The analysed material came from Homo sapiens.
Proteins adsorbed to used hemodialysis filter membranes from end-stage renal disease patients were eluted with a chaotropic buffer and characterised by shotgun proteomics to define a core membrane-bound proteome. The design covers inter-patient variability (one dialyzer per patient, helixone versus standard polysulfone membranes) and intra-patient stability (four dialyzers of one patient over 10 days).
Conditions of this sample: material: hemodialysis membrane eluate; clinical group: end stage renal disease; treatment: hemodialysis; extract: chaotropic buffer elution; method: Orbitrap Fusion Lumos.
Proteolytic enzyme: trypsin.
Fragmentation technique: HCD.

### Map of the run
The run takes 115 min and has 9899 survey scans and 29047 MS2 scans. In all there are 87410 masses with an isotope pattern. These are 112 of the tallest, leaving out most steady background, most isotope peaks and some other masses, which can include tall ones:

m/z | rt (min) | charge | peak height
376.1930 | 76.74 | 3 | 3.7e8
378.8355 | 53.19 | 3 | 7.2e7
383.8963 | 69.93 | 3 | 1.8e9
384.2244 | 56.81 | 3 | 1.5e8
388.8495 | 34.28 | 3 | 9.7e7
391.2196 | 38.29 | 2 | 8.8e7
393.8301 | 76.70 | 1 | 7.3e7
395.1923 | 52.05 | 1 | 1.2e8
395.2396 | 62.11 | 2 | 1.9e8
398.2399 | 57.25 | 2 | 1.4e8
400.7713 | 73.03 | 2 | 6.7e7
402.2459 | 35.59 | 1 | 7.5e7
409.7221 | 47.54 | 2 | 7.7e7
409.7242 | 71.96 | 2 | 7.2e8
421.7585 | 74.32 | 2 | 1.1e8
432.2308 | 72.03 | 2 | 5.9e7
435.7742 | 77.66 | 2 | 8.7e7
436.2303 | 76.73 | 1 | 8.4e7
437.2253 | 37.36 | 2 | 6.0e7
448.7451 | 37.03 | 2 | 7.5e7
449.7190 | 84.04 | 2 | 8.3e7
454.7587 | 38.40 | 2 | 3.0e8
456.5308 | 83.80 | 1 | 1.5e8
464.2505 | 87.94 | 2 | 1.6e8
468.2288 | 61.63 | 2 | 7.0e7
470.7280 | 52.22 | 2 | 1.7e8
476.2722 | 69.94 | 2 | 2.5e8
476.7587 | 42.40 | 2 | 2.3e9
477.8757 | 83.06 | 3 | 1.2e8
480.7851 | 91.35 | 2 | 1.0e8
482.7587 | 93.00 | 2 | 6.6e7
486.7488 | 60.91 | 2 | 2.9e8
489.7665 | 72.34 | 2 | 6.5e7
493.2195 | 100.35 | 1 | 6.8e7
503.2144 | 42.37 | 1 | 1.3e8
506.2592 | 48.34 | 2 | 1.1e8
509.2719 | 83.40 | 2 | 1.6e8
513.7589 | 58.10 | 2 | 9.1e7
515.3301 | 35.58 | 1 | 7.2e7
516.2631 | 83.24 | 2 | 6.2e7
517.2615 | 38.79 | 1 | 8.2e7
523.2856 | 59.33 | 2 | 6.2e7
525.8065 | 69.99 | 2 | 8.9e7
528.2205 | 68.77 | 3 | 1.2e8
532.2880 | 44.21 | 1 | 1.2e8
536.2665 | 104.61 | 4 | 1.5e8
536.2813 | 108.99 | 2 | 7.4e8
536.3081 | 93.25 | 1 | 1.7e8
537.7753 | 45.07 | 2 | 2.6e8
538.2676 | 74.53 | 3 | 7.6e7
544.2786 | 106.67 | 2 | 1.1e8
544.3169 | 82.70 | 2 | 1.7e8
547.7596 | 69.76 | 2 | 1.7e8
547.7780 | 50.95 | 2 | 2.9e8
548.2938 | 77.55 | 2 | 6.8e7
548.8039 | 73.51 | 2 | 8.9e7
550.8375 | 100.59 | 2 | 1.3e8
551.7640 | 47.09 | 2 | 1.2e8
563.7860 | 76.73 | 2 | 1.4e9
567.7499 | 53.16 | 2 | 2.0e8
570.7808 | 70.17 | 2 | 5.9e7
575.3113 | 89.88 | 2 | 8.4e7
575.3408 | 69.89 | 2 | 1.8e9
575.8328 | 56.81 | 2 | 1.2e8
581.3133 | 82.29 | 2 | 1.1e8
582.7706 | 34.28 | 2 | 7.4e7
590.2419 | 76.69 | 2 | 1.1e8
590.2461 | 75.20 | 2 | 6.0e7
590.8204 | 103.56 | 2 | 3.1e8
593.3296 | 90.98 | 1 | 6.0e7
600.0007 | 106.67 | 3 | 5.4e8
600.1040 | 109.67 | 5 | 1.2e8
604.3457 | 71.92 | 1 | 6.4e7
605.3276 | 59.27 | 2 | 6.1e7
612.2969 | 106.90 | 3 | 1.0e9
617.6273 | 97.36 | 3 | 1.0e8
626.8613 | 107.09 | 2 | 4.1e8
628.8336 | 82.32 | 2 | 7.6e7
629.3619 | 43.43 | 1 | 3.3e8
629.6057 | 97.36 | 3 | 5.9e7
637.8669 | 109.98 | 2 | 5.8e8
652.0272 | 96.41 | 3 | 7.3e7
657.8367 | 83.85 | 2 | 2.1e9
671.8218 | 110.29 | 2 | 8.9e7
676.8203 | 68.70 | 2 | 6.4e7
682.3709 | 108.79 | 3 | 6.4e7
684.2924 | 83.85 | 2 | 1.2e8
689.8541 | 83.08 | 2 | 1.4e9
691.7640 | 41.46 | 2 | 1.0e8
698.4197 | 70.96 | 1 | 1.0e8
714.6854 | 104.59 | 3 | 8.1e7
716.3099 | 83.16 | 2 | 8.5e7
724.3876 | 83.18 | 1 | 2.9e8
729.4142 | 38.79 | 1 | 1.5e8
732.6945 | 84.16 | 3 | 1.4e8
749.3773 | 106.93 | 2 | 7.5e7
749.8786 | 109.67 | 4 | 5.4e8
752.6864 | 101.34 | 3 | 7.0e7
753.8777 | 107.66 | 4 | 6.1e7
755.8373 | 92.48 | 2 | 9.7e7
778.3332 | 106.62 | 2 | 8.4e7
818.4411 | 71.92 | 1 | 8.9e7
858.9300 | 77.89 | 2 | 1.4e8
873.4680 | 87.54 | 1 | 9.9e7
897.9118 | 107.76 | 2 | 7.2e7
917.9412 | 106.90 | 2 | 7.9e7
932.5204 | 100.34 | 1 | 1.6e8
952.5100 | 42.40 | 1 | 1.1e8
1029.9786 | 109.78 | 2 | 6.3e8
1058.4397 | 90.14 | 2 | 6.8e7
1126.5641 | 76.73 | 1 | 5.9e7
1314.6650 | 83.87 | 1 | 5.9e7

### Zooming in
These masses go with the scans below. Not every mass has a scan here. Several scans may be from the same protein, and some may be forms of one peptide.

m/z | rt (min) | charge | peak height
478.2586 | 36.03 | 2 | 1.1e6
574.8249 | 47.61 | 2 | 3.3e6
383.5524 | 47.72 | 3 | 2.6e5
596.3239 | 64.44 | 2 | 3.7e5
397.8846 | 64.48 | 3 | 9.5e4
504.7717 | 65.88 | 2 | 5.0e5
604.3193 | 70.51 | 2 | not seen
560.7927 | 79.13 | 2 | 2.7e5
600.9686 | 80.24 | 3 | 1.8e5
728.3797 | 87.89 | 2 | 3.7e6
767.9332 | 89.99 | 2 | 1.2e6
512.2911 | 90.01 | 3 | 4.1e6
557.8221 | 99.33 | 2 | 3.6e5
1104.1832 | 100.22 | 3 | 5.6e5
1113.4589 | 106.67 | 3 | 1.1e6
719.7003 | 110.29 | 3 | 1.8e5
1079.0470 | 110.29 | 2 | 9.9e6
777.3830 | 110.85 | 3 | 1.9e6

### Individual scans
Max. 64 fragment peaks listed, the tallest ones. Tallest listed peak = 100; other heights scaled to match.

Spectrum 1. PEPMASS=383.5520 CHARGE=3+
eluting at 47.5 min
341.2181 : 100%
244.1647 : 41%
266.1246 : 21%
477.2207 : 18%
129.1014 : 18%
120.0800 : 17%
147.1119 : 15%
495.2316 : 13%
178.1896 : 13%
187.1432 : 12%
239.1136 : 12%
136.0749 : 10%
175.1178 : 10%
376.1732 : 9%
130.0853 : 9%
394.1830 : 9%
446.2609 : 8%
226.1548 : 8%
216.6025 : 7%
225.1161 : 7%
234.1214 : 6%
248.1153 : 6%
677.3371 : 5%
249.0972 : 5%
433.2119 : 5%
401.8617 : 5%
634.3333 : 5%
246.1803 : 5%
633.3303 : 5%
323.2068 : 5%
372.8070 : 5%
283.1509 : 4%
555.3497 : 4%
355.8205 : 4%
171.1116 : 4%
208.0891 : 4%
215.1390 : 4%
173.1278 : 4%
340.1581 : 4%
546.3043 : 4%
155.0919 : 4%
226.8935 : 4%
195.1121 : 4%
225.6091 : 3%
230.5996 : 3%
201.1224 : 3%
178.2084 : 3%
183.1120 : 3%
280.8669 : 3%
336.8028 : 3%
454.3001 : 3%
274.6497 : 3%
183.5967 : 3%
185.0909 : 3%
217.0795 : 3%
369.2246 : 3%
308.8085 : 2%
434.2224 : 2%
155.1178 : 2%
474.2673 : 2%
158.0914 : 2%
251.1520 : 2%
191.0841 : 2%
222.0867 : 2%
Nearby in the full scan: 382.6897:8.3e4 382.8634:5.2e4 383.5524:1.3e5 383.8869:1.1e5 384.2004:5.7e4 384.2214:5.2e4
Assignment: HQQTVTIPPK
Match probability: 99%
Interpreted peaks: 129.1014 (y_1-18) | 130.0853 (y_1-17) | 147.1119 (y_1) | 171.1116 (y_3^2) | 173.1278 (internal TV-28) | 183.1120 (internal TV-18) | 187.1432 (internal TI-28) | 195.1121 (internal PP) | 201.1224 (internal TV) | 215.1390 (internal TI) | 226.1548 (y_2-18) | 239.1136 (b_4-18^2) | 244.1647 (y_2) | 248.1153 (b_4^2) | 249.0972 (b_2-17) | 266.1246 (b_2) | 323.2068 (y_3-18) | 341.2181 (y_3) | 369.2246 (y_7-18^2) | 376.1732 (b_3-18) | 394.1830 (b_3) | 454.3001 (y_4) | 477.2207 (b_4-18) | 495.2316 (b_4) | 555.3497 (y_5) | 677.3371 (b_6-18)

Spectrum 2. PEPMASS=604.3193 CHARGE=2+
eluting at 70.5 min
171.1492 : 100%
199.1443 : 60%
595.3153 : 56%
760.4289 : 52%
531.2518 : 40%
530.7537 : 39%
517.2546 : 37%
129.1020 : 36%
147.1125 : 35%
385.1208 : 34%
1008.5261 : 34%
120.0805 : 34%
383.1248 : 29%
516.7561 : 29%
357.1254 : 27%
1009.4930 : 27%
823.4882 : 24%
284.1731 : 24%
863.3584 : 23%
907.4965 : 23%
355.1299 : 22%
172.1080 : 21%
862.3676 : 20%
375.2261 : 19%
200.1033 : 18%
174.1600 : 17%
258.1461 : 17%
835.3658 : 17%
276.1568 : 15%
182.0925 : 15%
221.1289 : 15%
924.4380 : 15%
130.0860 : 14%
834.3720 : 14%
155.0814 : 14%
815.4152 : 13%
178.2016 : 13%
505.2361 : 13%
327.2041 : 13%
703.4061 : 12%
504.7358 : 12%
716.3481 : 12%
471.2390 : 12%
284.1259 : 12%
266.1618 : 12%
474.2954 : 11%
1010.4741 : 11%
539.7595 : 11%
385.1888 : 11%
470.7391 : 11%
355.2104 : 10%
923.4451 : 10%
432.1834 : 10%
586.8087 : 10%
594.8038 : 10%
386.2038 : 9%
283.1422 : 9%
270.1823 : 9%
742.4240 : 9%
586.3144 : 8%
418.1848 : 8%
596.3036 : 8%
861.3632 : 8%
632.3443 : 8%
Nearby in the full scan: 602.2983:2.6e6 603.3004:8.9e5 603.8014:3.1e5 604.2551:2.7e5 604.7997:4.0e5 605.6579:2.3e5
Assignment: QATFGTQVVEK
Match probability: 99%
Interpreted peaks: 120.0805 (imm. F) | 129.1020 (y_1-18) | 130.0860 (y_1-17) | 147.1125 (y_1) | 172.1080 (a_2) | 182.0925 (b_2-18) | 200.1033 (b_2) | 258.1461 (y_2-18) | 276.1568 (y_2) | 283.1422 (b_3-18) | 284.1259 (b_3-17) | 327.2041 (internal QVV) | 375.2261 (y_3) | 386.2038 (internal GTQV) | 474.2954 (y_4) | 505.2361 (b_5) | 595.3153 (precursor-18^2) | 703.4061 (y_6) | 716.3481 (b_7-18) | 742.4240 (y_7-18) | 760.4289 (y_7) | 815.4152 (b_8-18) | 907.4965 (y_8) | 1008.5261 (y_9)

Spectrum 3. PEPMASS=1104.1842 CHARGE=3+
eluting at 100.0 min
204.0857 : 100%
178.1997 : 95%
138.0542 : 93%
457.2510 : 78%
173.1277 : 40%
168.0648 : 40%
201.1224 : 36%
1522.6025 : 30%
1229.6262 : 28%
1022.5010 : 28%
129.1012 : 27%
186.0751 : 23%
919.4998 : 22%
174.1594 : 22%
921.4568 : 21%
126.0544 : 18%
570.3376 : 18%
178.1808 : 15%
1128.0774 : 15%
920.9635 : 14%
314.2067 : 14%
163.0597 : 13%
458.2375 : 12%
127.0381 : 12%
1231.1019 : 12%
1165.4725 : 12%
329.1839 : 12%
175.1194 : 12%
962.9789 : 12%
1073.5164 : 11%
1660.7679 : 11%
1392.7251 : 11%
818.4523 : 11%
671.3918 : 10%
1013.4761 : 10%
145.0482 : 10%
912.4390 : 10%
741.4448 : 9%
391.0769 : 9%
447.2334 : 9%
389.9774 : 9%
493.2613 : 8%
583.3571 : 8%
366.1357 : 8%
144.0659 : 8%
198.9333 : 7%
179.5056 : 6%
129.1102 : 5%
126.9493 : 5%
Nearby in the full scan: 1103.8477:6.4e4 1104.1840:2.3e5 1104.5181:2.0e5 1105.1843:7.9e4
Assignment: TVLTPATNHMGN[+1054.3700]VTFTIPANR isolated at M+1
Match probability: 90%
Interpreted peaks: 138.0542 (ox HexNAc fragment) | 144.0659 (ox HexNAc fragment) | 168.0648 (ox HexNAc-2H2O) | 173.1277 (a_2) | 175.1194 (y_1) | 186.0751 (ox HexNAc-H2O) | 201.1224 (b_2) | 204.0857 (ox HexNAc) | 314.2067 (b_3) | 366.1357 (ox HexHexNAc) | 457.2510 (y_4) | 570.3376 (y_5) | 671.3918 (y_6) | 818.4523 (y_7) | 912.4390 (y_17-17^2) | 919.4998 (y_8) | 920.9635 (y_17^2) | 962.9789 (y_18-17^2) | 1128.0774 (Y0^2) | 1229.6262 (Y1^2)

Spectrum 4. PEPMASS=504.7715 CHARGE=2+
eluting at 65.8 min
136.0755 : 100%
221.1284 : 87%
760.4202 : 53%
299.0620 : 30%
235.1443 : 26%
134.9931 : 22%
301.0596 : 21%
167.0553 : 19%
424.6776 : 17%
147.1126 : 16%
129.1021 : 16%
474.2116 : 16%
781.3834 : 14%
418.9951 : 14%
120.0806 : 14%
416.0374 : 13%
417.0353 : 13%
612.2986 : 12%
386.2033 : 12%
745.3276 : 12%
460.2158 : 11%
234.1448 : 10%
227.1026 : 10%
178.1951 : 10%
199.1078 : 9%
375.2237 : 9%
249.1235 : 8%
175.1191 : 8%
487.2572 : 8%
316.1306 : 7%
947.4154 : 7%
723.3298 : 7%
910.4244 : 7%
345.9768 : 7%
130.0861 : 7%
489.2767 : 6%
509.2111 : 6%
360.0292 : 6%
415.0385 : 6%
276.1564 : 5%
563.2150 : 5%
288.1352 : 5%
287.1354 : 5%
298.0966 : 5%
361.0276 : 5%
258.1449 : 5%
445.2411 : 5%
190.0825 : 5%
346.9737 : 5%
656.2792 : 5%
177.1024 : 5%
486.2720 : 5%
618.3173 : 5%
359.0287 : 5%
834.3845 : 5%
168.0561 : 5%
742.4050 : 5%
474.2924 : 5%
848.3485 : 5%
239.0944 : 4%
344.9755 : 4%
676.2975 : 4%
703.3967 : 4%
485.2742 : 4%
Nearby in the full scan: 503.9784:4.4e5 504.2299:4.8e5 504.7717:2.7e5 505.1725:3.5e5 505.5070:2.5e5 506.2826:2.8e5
Relative to scan 2, the neutral mass is about 199.10 Da lighter. Shared peaks include that scan's y_1, y_2, y_3, y_4, y_6 and y_7.
Assignment: TFGTQVVEK
Match probability: 99%
Interpreted peaks: 120.0806 (imm. F) | 129.1021 (y_1-18) | 130.0861 (y_1-17) | 147.1126 (y_1) | 221.1284 (a_2) | 249.1235 (b_2) | 258.1449 (y_2-18) | 276.1564 (y_2) | 287.1354 (internal GTQ) | 288.1352 (b_3-18) | 375.2237 (y_3) | 386.2033 (internal GTQV) | 445.2411 (y_8-18^2) | 474.2924 (y_4) | 703.3967 (y_6) | 742.4050 (y_7-18) | 760.4202 (y_7)

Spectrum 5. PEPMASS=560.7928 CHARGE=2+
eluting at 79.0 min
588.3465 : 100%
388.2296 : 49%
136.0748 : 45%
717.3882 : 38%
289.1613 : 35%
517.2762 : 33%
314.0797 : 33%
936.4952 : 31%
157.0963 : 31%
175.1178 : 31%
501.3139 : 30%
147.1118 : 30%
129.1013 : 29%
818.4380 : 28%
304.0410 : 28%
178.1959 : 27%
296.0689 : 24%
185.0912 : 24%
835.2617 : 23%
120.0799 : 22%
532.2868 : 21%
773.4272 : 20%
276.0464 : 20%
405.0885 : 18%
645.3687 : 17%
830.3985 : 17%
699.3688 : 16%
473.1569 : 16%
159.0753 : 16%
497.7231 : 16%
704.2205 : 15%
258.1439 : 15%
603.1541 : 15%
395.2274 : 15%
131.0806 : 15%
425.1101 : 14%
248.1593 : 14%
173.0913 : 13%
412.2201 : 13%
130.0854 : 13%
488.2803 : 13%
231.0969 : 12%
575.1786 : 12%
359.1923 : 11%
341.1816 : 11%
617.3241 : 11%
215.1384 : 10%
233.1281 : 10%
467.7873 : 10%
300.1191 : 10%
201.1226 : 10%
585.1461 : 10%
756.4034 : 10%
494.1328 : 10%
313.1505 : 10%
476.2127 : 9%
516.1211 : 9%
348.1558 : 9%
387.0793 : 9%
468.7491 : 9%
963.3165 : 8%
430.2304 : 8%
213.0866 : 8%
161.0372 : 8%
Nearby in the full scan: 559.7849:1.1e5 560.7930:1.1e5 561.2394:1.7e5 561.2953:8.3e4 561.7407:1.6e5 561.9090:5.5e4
Assignment: SPYQIHFTK
Match probability: 99%
Interpreted peaks: 120.0799 (imm. F) | 129.1013 (y_1-18) | 130.0854 (y_1-17) | 136.0748 (imm. Y) | 147.1118 (y_1) | 157.0963 (a_2) | 185.0912 (b_2) | 248.1593 (y_2) | 348.1558 (b_3) | 395.2274 (y_3) | 468.7491 (y_7^2) | 476.2127 (b_4) | 517.2762 (y_8^2) | 532.2868 (y_4) | 645.3687 (y_5) | 756.4034 (y_6-17) | 773.4272 (y_6) | 936.4952 (y_7)

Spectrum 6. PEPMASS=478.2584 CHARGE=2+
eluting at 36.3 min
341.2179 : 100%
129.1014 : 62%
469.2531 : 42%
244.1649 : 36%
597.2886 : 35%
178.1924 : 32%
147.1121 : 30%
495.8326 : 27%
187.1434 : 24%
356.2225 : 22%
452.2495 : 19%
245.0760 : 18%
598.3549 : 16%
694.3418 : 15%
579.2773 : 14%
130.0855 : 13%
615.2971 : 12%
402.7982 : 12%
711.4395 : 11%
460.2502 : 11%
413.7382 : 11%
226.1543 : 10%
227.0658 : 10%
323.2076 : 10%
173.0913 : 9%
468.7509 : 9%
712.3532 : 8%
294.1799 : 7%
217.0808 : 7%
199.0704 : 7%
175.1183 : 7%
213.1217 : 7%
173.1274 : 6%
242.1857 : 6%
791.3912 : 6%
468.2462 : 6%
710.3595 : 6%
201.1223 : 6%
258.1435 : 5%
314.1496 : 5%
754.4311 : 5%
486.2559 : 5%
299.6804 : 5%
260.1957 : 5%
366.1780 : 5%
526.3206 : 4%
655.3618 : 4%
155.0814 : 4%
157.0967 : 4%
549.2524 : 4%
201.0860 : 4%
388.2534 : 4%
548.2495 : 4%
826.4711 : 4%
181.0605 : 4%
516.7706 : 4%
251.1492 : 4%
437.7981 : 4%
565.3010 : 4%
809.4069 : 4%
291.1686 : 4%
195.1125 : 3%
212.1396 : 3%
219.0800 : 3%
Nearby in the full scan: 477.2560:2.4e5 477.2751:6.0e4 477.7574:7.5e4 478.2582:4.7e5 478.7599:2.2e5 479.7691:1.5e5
Assignment: EDLKEPPK
Match probability: 99%
Interpreted peaks: 129.1014 (y_1-18) | 130.0855 (y_1-17) | 147.1121 (y_1) | 195.1125 (internal PP) | 217.0808 (a_2) | 226.1543 (y_2-18) | 227.0658 (b_2-18) | 242.1857 (internal LK) | 244.1649 (y_2) | 245.0760 (b_2) | 258.1435 (internal KE) | 291.1686 (y_5-17^2) | 299.6804 (y_5^2) | 323.2076 (y_3-18) | 341.2179 (y_3) | 356.2225 (y_6^2) | 413.7382 (y_7^2) | 452.2495 (y_4-18) | 468.2462 (b_4-18) | 469.2531 (precursor-18^2) | 486.2559 (b_4) | 597.2886 (b_5-18) | 598.3549 (y_5) | 615.2971 (b_5) | 694.3418 (b_6-18) | 711.4395 (y_6) | 712.3532 (b_6) | 791.3912 (b_7-18) | 809.4069 (b_7) | 826.4711 (y_7)

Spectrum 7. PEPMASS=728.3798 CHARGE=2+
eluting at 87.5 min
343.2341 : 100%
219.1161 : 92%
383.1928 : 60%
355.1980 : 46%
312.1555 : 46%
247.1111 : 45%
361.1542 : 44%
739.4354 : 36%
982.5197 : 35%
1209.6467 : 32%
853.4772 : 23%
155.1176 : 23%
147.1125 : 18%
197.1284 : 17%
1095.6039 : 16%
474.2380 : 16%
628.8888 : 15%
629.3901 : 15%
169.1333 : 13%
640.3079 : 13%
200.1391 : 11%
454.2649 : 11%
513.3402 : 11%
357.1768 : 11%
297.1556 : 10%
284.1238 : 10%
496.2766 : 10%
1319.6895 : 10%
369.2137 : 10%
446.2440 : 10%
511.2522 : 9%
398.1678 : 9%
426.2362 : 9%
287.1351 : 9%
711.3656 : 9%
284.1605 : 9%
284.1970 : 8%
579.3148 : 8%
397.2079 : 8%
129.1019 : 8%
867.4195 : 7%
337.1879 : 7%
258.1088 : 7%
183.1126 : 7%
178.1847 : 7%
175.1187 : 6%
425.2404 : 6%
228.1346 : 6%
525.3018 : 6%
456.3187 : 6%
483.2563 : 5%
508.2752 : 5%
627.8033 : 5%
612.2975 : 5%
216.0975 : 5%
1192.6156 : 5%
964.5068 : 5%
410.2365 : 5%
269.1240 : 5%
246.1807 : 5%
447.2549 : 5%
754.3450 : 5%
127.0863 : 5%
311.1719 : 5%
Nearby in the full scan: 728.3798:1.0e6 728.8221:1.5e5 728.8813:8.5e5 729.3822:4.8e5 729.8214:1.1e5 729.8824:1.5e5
Assignment: M[+15.9949]VNIENPEGIPVK
Match probability: 99%
Interpreted peaks: 129.1019 (y_1-18) | 147.1125 (y_1) | 169.1333 (internal PV-28) | 183.1126 (b_2-64) | 197.1284 (internal PV) | 200.1391 (internal NI-28) | 219.1161 (a_2) | 228.1346 (internal NI) | 246.1807 (y_2) | 247.1111 (b_2) | 284.1238 (internal PEG) | 297.1556 (b_3-64) | 343.2341 (y_3) | 357.1768 (internal NIE) | 361.1542 (b_3) | 397.2079 (internal PEGI) | 398.1678 (internal NPEG) | 410.2365 (b_4-64) | 446.2440 (a_4) | 456.3187 (y_4) | 474.2380 (b_4) | 513.3402 (y_5) | 739.4354 (y_7) | 853.4772 (y_8) | 964.5068 (y_9-18) | 982.5197 (y_9) | 1095.6039 (y_10) | 1192.6156 (y_11-17) | 1209.6467 (y_11)

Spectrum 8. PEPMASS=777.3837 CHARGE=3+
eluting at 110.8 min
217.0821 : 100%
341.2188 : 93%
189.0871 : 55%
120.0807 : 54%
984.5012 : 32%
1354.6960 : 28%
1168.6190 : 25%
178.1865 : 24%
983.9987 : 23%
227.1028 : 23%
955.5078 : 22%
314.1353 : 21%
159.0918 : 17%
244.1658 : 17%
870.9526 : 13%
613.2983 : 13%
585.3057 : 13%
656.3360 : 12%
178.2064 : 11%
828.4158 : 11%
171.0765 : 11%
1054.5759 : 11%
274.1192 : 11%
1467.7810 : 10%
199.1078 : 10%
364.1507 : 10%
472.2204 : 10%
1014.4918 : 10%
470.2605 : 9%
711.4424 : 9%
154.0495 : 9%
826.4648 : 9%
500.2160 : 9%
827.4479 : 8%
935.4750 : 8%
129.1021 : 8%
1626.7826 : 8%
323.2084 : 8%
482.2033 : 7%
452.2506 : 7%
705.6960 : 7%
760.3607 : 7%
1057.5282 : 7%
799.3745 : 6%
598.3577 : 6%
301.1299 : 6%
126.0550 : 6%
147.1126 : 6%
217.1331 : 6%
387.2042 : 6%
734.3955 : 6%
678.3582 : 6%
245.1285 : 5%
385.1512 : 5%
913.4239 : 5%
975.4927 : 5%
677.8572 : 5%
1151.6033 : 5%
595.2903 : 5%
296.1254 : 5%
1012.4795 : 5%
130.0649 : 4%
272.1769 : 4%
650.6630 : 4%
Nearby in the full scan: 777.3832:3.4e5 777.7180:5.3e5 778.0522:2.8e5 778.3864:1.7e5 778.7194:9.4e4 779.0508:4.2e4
Compared with scan 6, the neutral mass is about 1374.63 Da heavier. Recurring here: scan 6's y_1, y_2, y_3, y_5, y_6 and y_7.
Assignment: SEFPESWLWNVEDLKEPPK
Match probability: 99%
Interpreted peaks: 120.0807 (imm. F) | 129.1021 (y_1-18) | 147.1126 (y_1) | 159.0918 (imm. W) | 189.0871 (a_2) | 199.1078 (internal PE-28) | 217.0821 (b_2) | 217.1331 (internal FP-28) | 227.1028 (internal PE) | 244.1658 (y_2) | 245.1285 (internal FP) | 274.1192 (internal SW) | 296.1254 (internal PES-18) | 301.1299 (internal WN) | 314.1353 (internal PES) | 323.2084 (y_3-18) | 341.2188 (y_3) | 364.1507 (b_3) | 387.2042 (internal SWL) | 452.2506 (y_4-18) | 470.2605 (y_4) | 500.2160 (internal PESW) | 598.3577 (y_5) | 613.2983 (internal PESWL) | 656.3360 (y_16^3) | 677.8572 (y_11^2) | 678.3582 (y_11^2 13C) | 711.4424 (y_6) | 734.3955 (y_12^2) | 799.3745 (internal PESWLW) | 826.4648 (y_7) | 870.9526 (y_14^2) | 935.4750 (y_15^2) | 955.5078 (y_8) | 975.4927 (y_16-17^2) | 983.9987 (y_16^2) | 984.5012 (y_16^2 13C) | 1054.5759 (y_9) | 1057.5282 (y_17^2) | 1151.6033 (y_10-17) | 1168.6190 (y_10) | 1354.6960 (y_11) | 1467.7810 (y_12)

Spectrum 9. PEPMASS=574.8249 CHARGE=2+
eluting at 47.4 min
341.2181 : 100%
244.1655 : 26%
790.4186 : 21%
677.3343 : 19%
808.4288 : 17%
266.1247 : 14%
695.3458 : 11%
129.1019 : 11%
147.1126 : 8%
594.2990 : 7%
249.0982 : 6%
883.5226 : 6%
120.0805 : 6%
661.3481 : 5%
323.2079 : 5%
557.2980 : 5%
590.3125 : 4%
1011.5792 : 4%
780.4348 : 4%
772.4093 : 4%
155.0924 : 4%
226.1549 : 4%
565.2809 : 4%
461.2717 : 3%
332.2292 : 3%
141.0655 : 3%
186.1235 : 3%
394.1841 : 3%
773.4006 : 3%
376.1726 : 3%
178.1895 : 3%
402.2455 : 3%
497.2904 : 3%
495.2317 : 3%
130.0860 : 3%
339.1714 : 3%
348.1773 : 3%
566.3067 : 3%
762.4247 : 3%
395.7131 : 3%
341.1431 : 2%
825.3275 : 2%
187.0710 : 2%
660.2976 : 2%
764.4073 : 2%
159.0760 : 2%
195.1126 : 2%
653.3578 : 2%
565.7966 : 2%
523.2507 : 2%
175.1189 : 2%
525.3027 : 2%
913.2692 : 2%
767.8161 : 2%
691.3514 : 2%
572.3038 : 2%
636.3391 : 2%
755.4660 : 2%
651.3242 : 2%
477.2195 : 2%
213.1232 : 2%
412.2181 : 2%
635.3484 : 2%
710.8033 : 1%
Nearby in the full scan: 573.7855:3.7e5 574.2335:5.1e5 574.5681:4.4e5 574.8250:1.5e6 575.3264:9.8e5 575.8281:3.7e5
The same neutral mass as scan 1, at another charge and at about the same time. Shared peaks include that scan's b_2, b_3, b_4, y_1, y_2 and y_3.
Assignment: HQQTVTIPPK
Match probability: 99%
Interpreted peaks: 129.1019 (y_1-18) | 130.0860 (y_1-17) | 147.1126 (y_1) | 195.1126 (internal PP) | 226.1549 (y_2-18) | 244.1655 (y_2) | 249.0982 (b_2-17) | 266.1247 (b_2) | 323.2079 (y_3-18) | 339.1714 (b_6-18^2) | 341.2181 (y_3) | 348.1773 (b_6^2) | 376.1726 (b_3-18) | 394.1841 (b_3) | 395.7131 (b_7-18^2) | 477.2195 (b_4-18) | 495.2317 (b_4) | 497.2904 (y_9-18^2) | 566.3067 (precursor-17^2) | 594.2990 (b_5) | 677.3343 (b_6-18) | 695.3458 (b_6) | 755.4660 (y_7) | 780.4348 (a_7) | 790.4186 (b_7-18) | 808.4288 (b_7) | 883.5226 (y_8) | 1011.5792 (y_9)

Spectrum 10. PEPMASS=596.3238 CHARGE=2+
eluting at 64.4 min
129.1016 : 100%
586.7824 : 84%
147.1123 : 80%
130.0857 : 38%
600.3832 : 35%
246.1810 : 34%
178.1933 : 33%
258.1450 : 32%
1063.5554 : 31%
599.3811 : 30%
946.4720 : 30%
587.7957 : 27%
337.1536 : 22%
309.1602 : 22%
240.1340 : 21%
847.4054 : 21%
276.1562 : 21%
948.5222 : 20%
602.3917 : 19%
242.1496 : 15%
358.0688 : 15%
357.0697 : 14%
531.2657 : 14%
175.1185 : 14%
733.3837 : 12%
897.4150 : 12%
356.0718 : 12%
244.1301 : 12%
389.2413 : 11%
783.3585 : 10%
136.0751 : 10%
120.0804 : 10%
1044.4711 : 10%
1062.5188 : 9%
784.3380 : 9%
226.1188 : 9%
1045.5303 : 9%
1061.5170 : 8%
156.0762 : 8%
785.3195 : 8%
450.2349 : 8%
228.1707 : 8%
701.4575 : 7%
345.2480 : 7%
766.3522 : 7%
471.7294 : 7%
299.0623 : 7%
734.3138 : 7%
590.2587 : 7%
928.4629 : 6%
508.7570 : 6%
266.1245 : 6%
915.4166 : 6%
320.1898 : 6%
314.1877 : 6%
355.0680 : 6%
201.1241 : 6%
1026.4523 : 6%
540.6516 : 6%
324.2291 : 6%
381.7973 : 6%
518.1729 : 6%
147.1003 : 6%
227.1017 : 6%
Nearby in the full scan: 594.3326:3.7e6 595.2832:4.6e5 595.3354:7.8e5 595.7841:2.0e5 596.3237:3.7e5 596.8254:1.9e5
Assignment: KDSC[+57.0215]VGSLVVK
Match probability: 99%
Interpreted peaks: 129.1016 (y_1-18) | 130.0857 (y_1-17) | 147.1123 (y_1) | 226.1188 (b_2-18) | 227.1017 (b_2-17) | 228.1707 (y_2-18) | 240.1340 (internal GSL-18) | 244.1301 (b_2) | 246.1810 (y_2) | 258.1450 (internal GSL) | 345.2480 (y_3) | 590.2587 (b_5) | 602.3917 (y_6) | 701.4575 (y_7) | 734.3138 (b_7) | 847.4054 (b_8) | 928.4629 (b_9-18) | 946.4720 (b_9) | 948.5222 (y_9) | 1045.5303 (b_10) | 1063.5554 (y_10)

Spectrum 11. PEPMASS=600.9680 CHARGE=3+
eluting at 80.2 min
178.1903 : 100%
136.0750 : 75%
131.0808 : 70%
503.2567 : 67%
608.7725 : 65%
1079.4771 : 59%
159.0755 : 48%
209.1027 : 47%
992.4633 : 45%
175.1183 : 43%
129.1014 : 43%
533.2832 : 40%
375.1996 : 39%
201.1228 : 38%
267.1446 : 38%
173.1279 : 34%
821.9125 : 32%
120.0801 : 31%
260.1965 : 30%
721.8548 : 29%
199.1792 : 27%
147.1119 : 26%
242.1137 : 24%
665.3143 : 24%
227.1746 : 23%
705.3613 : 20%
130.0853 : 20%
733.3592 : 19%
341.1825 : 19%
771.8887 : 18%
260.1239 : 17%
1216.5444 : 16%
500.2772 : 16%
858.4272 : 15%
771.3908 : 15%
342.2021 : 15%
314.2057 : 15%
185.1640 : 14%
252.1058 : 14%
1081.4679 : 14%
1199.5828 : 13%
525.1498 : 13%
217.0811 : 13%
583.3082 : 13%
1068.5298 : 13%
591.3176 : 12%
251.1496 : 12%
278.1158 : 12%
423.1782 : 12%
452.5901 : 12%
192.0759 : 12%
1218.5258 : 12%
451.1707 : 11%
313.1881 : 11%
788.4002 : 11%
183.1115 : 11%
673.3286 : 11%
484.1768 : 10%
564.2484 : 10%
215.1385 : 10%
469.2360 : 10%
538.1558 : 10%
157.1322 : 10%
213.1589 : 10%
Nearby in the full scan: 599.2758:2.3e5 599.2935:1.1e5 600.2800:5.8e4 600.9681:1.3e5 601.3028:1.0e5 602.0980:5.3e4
Assignment: SATVILHSGSDMVQAER
Match probability: 99%
Interpreted peaks: 131.0808 (a_2) | 159.0755 (b_2) | 173.1279 (internal TV-28) | 175.1183 (y_1) | 183.1115 (internal TV-18) | 185.1640 (internal VI-28) | 199.1792 (internal IL-28) | 201.1228 (internal TV) | 213.1589 (internal VI) | 227.1746 (internal IL) | 242.1137 (b_3-18) | 251.1496 (internal LH) | 260.1239 (b_3) | 314.2057 (internal TVI) | 341.1825 (b_4-18) | 375.1996 (y_3) | 503.2567 (y_4) | 608.7725 (y_11^2) | 665.3143 (y_12^2) | 721.8548 (y_13^2) | 733.3592 (y_6) | 771.3908 (y_14^2) | 771.8887 (y_14^2 13C) | 821.9125 (y_15^2) | 1068.5298 (b_11) | 1079.4771 (y_10) | 1199.5828 (b_12) | 1216.5444 (y_11)

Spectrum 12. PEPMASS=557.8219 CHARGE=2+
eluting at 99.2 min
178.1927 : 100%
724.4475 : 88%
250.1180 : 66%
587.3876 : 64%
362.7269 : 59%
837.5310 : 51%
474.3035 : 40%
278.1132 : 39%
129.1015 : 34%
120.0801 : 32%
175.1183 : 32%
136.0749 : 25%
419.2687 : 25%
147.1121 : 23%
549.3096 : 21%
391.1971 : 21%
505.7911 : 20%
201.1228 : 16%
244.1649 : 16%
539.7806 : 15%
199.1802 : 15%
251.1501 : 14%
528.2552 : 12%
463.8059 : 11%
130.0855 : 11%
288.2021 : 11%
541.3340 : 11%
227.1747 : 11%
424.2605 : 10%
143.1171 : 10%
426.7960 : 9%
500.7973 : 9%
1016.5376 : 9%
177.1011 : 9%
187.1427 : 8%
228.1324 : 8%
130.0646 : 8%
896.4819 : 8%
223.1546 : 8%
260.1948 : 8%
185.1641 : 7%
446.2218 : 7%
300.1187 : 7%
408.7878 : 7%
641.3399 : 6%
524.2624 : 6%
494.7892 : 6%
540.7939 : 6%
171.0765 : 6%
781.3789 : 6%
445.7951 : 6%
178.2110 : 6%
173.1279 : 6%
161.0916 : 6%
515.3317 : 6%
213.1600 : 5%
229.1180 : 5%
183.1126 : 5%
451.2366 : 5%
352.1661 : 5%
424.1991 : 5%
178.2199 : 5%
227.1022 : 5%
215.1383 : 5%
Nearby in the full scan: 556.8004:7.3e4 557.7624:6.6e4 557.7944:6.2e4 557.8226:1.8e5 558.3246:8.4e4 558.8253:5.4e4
Assignment: NYLHLSVLR
Match probability: 99%
Interpreted peaks: 136.0749 (imm. Y) | 173.1279 (internal LS-28) | 175.1183 (y_1) | 183.1126 (internal LS-18) | 185.1641 (internal VL-28) | 201.1228 (internal LS) | 213.1600 (internal VL) | 223.1546 (internal LH-28) | 250.1180 (a_2) | 251.1501 (internal LH) | 278.1132 (b_2) | 288.2021 (y_2) | 362.7269 (y_6^2) | 391.1971 (b_3) | 419.2687 (y_7^2) | 474.3035 (y_4) | 500.7973 (y_8^2) | 528.2552 (b_4) | 549.3096 (precursor-17^2) | 587.3876 (y_5) | 641.3399 (b_5) | 724.4475 (y_6) | 837.5310 (y_7)

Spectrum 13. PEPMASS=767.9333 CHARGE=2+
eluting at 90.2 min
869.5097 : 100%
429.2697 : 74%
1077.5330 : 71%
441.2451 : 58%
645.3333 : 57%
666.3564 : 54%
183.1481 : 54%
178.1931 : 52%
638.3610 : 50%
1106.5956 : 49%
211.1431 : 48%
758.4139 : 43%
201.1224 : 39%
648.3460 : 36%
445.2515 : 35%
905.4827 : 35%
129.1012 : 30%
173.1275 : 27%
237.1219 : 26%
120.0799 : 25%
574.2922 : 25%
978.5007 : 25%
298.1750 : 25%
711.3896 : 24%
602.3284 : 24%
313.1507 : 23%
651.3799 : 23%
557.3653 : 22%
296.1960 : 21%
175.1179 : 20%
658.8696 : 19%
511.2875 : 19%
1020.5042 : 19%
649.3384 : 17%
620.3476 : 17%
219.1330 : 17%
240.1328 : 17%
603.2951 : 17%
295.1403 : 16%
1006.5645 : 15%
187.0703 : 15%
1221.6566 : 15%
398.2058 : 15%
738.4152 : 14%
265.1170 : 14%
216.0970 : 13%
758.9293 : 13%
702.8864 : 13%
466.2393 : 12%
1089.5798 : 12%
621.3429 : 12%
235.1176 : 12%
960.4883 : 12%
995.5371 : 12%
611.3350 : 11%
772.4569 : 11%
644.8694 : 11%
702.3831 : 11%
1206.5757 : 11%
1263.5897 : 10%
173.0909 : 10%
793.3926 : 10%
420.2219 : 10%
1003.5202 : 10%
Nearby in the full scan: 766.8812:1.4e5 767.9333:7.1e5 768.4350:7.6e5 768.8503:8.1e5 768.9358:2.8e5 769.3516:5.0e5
Assignment: LSINTHPSQKPLSI
Match probability: 99%
Interpreted peaks: 173.1275 (a_2) | 183.1481 (internal PL-28) | 201.1224 (b_2) | 211.1431 (internal PL) | 216.0970 (internal NT) | 219.1330 (y_2) | 235.1176 (internal HP) | 295.1403 (internal PSQ-18) | 296.1960 (b_3-18) | 298.1750 (internal PLS) | 313.1507 (internal PSQ) | 429.2697 (y_4) | 441.2451 (internal PSQK) | 466.2393 (internal INTH) | 511.2875 (b_5-18) | 557.3653 (y_5) | 602.3284 (b_11^2) | 611.3350 (y_11^2) | 638.3610 (a_6) | 648.3460 (b_6-18) | 651.3799 (internal PSQKPL) | 658.8696 (b_12^2) | 666.3564 (b_6) | 702.3831 (b_13^2) | 702.8864 (b_13^2 13C) | 711.3896 (y_13^2) | 758.9293 (precursor-18^2) | 772.4569 (y_7) | 869.5097 (y_8) | 960.4883 (b_9-18) | 978.5007 (b_9) | 1006.5645 (y_9) | 1106.5956 (b_10) | 1221.6566 (y_11)

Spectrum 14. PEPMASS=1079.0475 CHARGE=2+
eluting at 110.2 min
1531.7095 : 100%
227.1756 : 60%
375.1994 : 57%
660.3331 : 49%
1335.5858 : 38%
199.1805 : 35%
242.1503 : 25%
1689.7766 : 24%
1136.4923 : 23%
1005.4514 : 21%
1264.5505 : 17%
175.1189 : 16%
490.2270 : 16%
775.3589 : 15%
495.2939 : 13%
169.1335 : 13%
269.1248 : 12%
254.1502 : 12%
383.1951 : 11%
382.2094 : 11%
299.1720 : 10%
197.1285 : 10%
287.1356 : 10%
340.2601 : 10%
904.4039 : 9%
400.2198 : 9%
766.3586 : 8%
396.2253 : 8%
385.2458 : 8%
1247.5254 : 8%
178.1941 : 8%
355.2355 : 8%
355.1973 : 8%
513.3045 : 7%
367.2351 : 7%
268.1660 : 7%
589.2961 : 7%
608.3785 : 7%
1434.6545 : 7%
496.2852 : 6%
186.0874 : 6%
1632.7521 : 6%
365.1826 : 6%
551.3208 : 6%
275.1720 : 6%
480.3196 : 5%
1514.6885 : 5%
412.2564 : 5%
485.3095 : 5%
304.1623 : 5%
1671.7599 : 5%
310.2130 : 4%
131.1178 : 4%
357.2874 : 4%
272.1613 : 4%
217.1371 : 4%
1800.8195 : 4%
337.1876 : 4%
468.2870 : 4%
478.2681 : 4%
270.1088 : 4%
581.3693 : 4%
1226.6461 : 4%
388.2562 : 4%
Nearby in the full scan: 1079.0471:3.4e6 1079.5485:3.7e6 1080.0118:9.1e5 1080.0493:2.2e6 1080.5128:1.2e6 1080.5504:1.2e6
Assignment: ILLQGTPVAQMTEDAVDAER
Match probability: 99%
Interpreted peaks: 169.1335 (internal PV-28) | 175.1189 (y_1) | 186.0874 (internal QG) | 197.1285 (internal PV) | 199.1805 (a_2) | 227.1756 (b_2) | 242.1503 (internal LQ) | 268.1660 (internal PVA) | 287.1356 (y_2-17) | 299.1720 (internal LQG) | 304.1623 (y_2) | 340.2601 (b_3) | 355.1973 (internal GTPV) | 355.2355 (internal LLQ) | 375.1994 (y_3) | 396.2253 (internal PVAQ) | 400.2198 (internal LQGT) | 412.2564 (internal LLQG) | 490.2270 (y_4) | 589.2961 (y_5) | 608.3785 (b_6-18) | 660.3331 (y_6) | 766.3586 (y_14^2) | 775.3589 (y_7) | 904.4039 (y_8) | 1005.4514 (y_9) | 1136.4923 (y_10) | 1247.5254 (y_11-17) | 1264.5505 (y_11) | 1335.5858 (y_12) | 1434.6545 (y_13) | 1514.6885 (y_14-17) | 1531.7095 (y_14) | 1632.7521 (y_15) | 1671.7599 (y_16-18) | 1689.7766 (y_16) | 1800.8195 (y_17-17)

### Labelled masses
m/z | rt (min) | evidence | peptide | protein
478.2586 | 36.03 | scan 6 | EDLKEPPK | C3
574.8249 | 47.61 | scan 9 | HQQTVTIPPK | C3
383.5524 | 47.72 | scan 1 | HQQTVTIPPK | C3
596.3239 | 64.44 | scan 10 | KDSC[+57.0215]VGSLVVK | C3
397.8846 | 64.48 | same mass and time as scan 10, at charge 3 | KDSC[+57.0215]VGSLVVK | C3
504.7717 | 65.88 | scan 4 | TFGTQVVEK | C3
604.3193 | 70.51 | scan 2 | QATFGTQVVEK | C3
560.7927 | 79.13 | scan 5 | SPYQIHFTK | C3
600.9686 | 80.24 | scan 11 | SATVILHSGSDMVQAER | C3
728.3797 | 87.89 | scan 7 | M[+15.9949]VNIENPEGIPVK | C3
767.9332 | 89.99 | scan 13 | LSINTHPSQKPLSI | C3
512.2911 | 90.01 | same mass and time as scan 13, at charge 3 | LSINTHPSQKPLSI | C3
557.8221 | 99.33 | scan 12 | NYLHLSVLR | C3
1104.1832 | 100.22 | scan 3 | TVLTPATNHMGN[+1054.3700]VTFTIPANR isolated at M+1 | C3
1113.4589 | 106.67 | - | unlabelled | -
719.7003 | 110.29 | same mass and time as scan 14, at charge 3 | ILLQGTPVAQMTEDAVDAER | C3
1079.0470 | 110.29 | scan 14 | ILLQGTPVAQMTEDAVDAER | C3
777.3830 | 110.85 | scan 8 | SEFPESWLWNVEDLKEPPK | C3

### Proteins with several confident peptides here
- Scans 1, 2, 3, 4, 5, 6, 7, 8, 9, 10, 11, 12, 13 and 14: 13 peptides of Complement C3 (C3, P01024). These scans cover residues 74-94, 109-119, 164-176, 327-343, 351-359, 409-422, 454-462, 556-566, 765-783, 882-891 and 980-999 of its 1663 residues.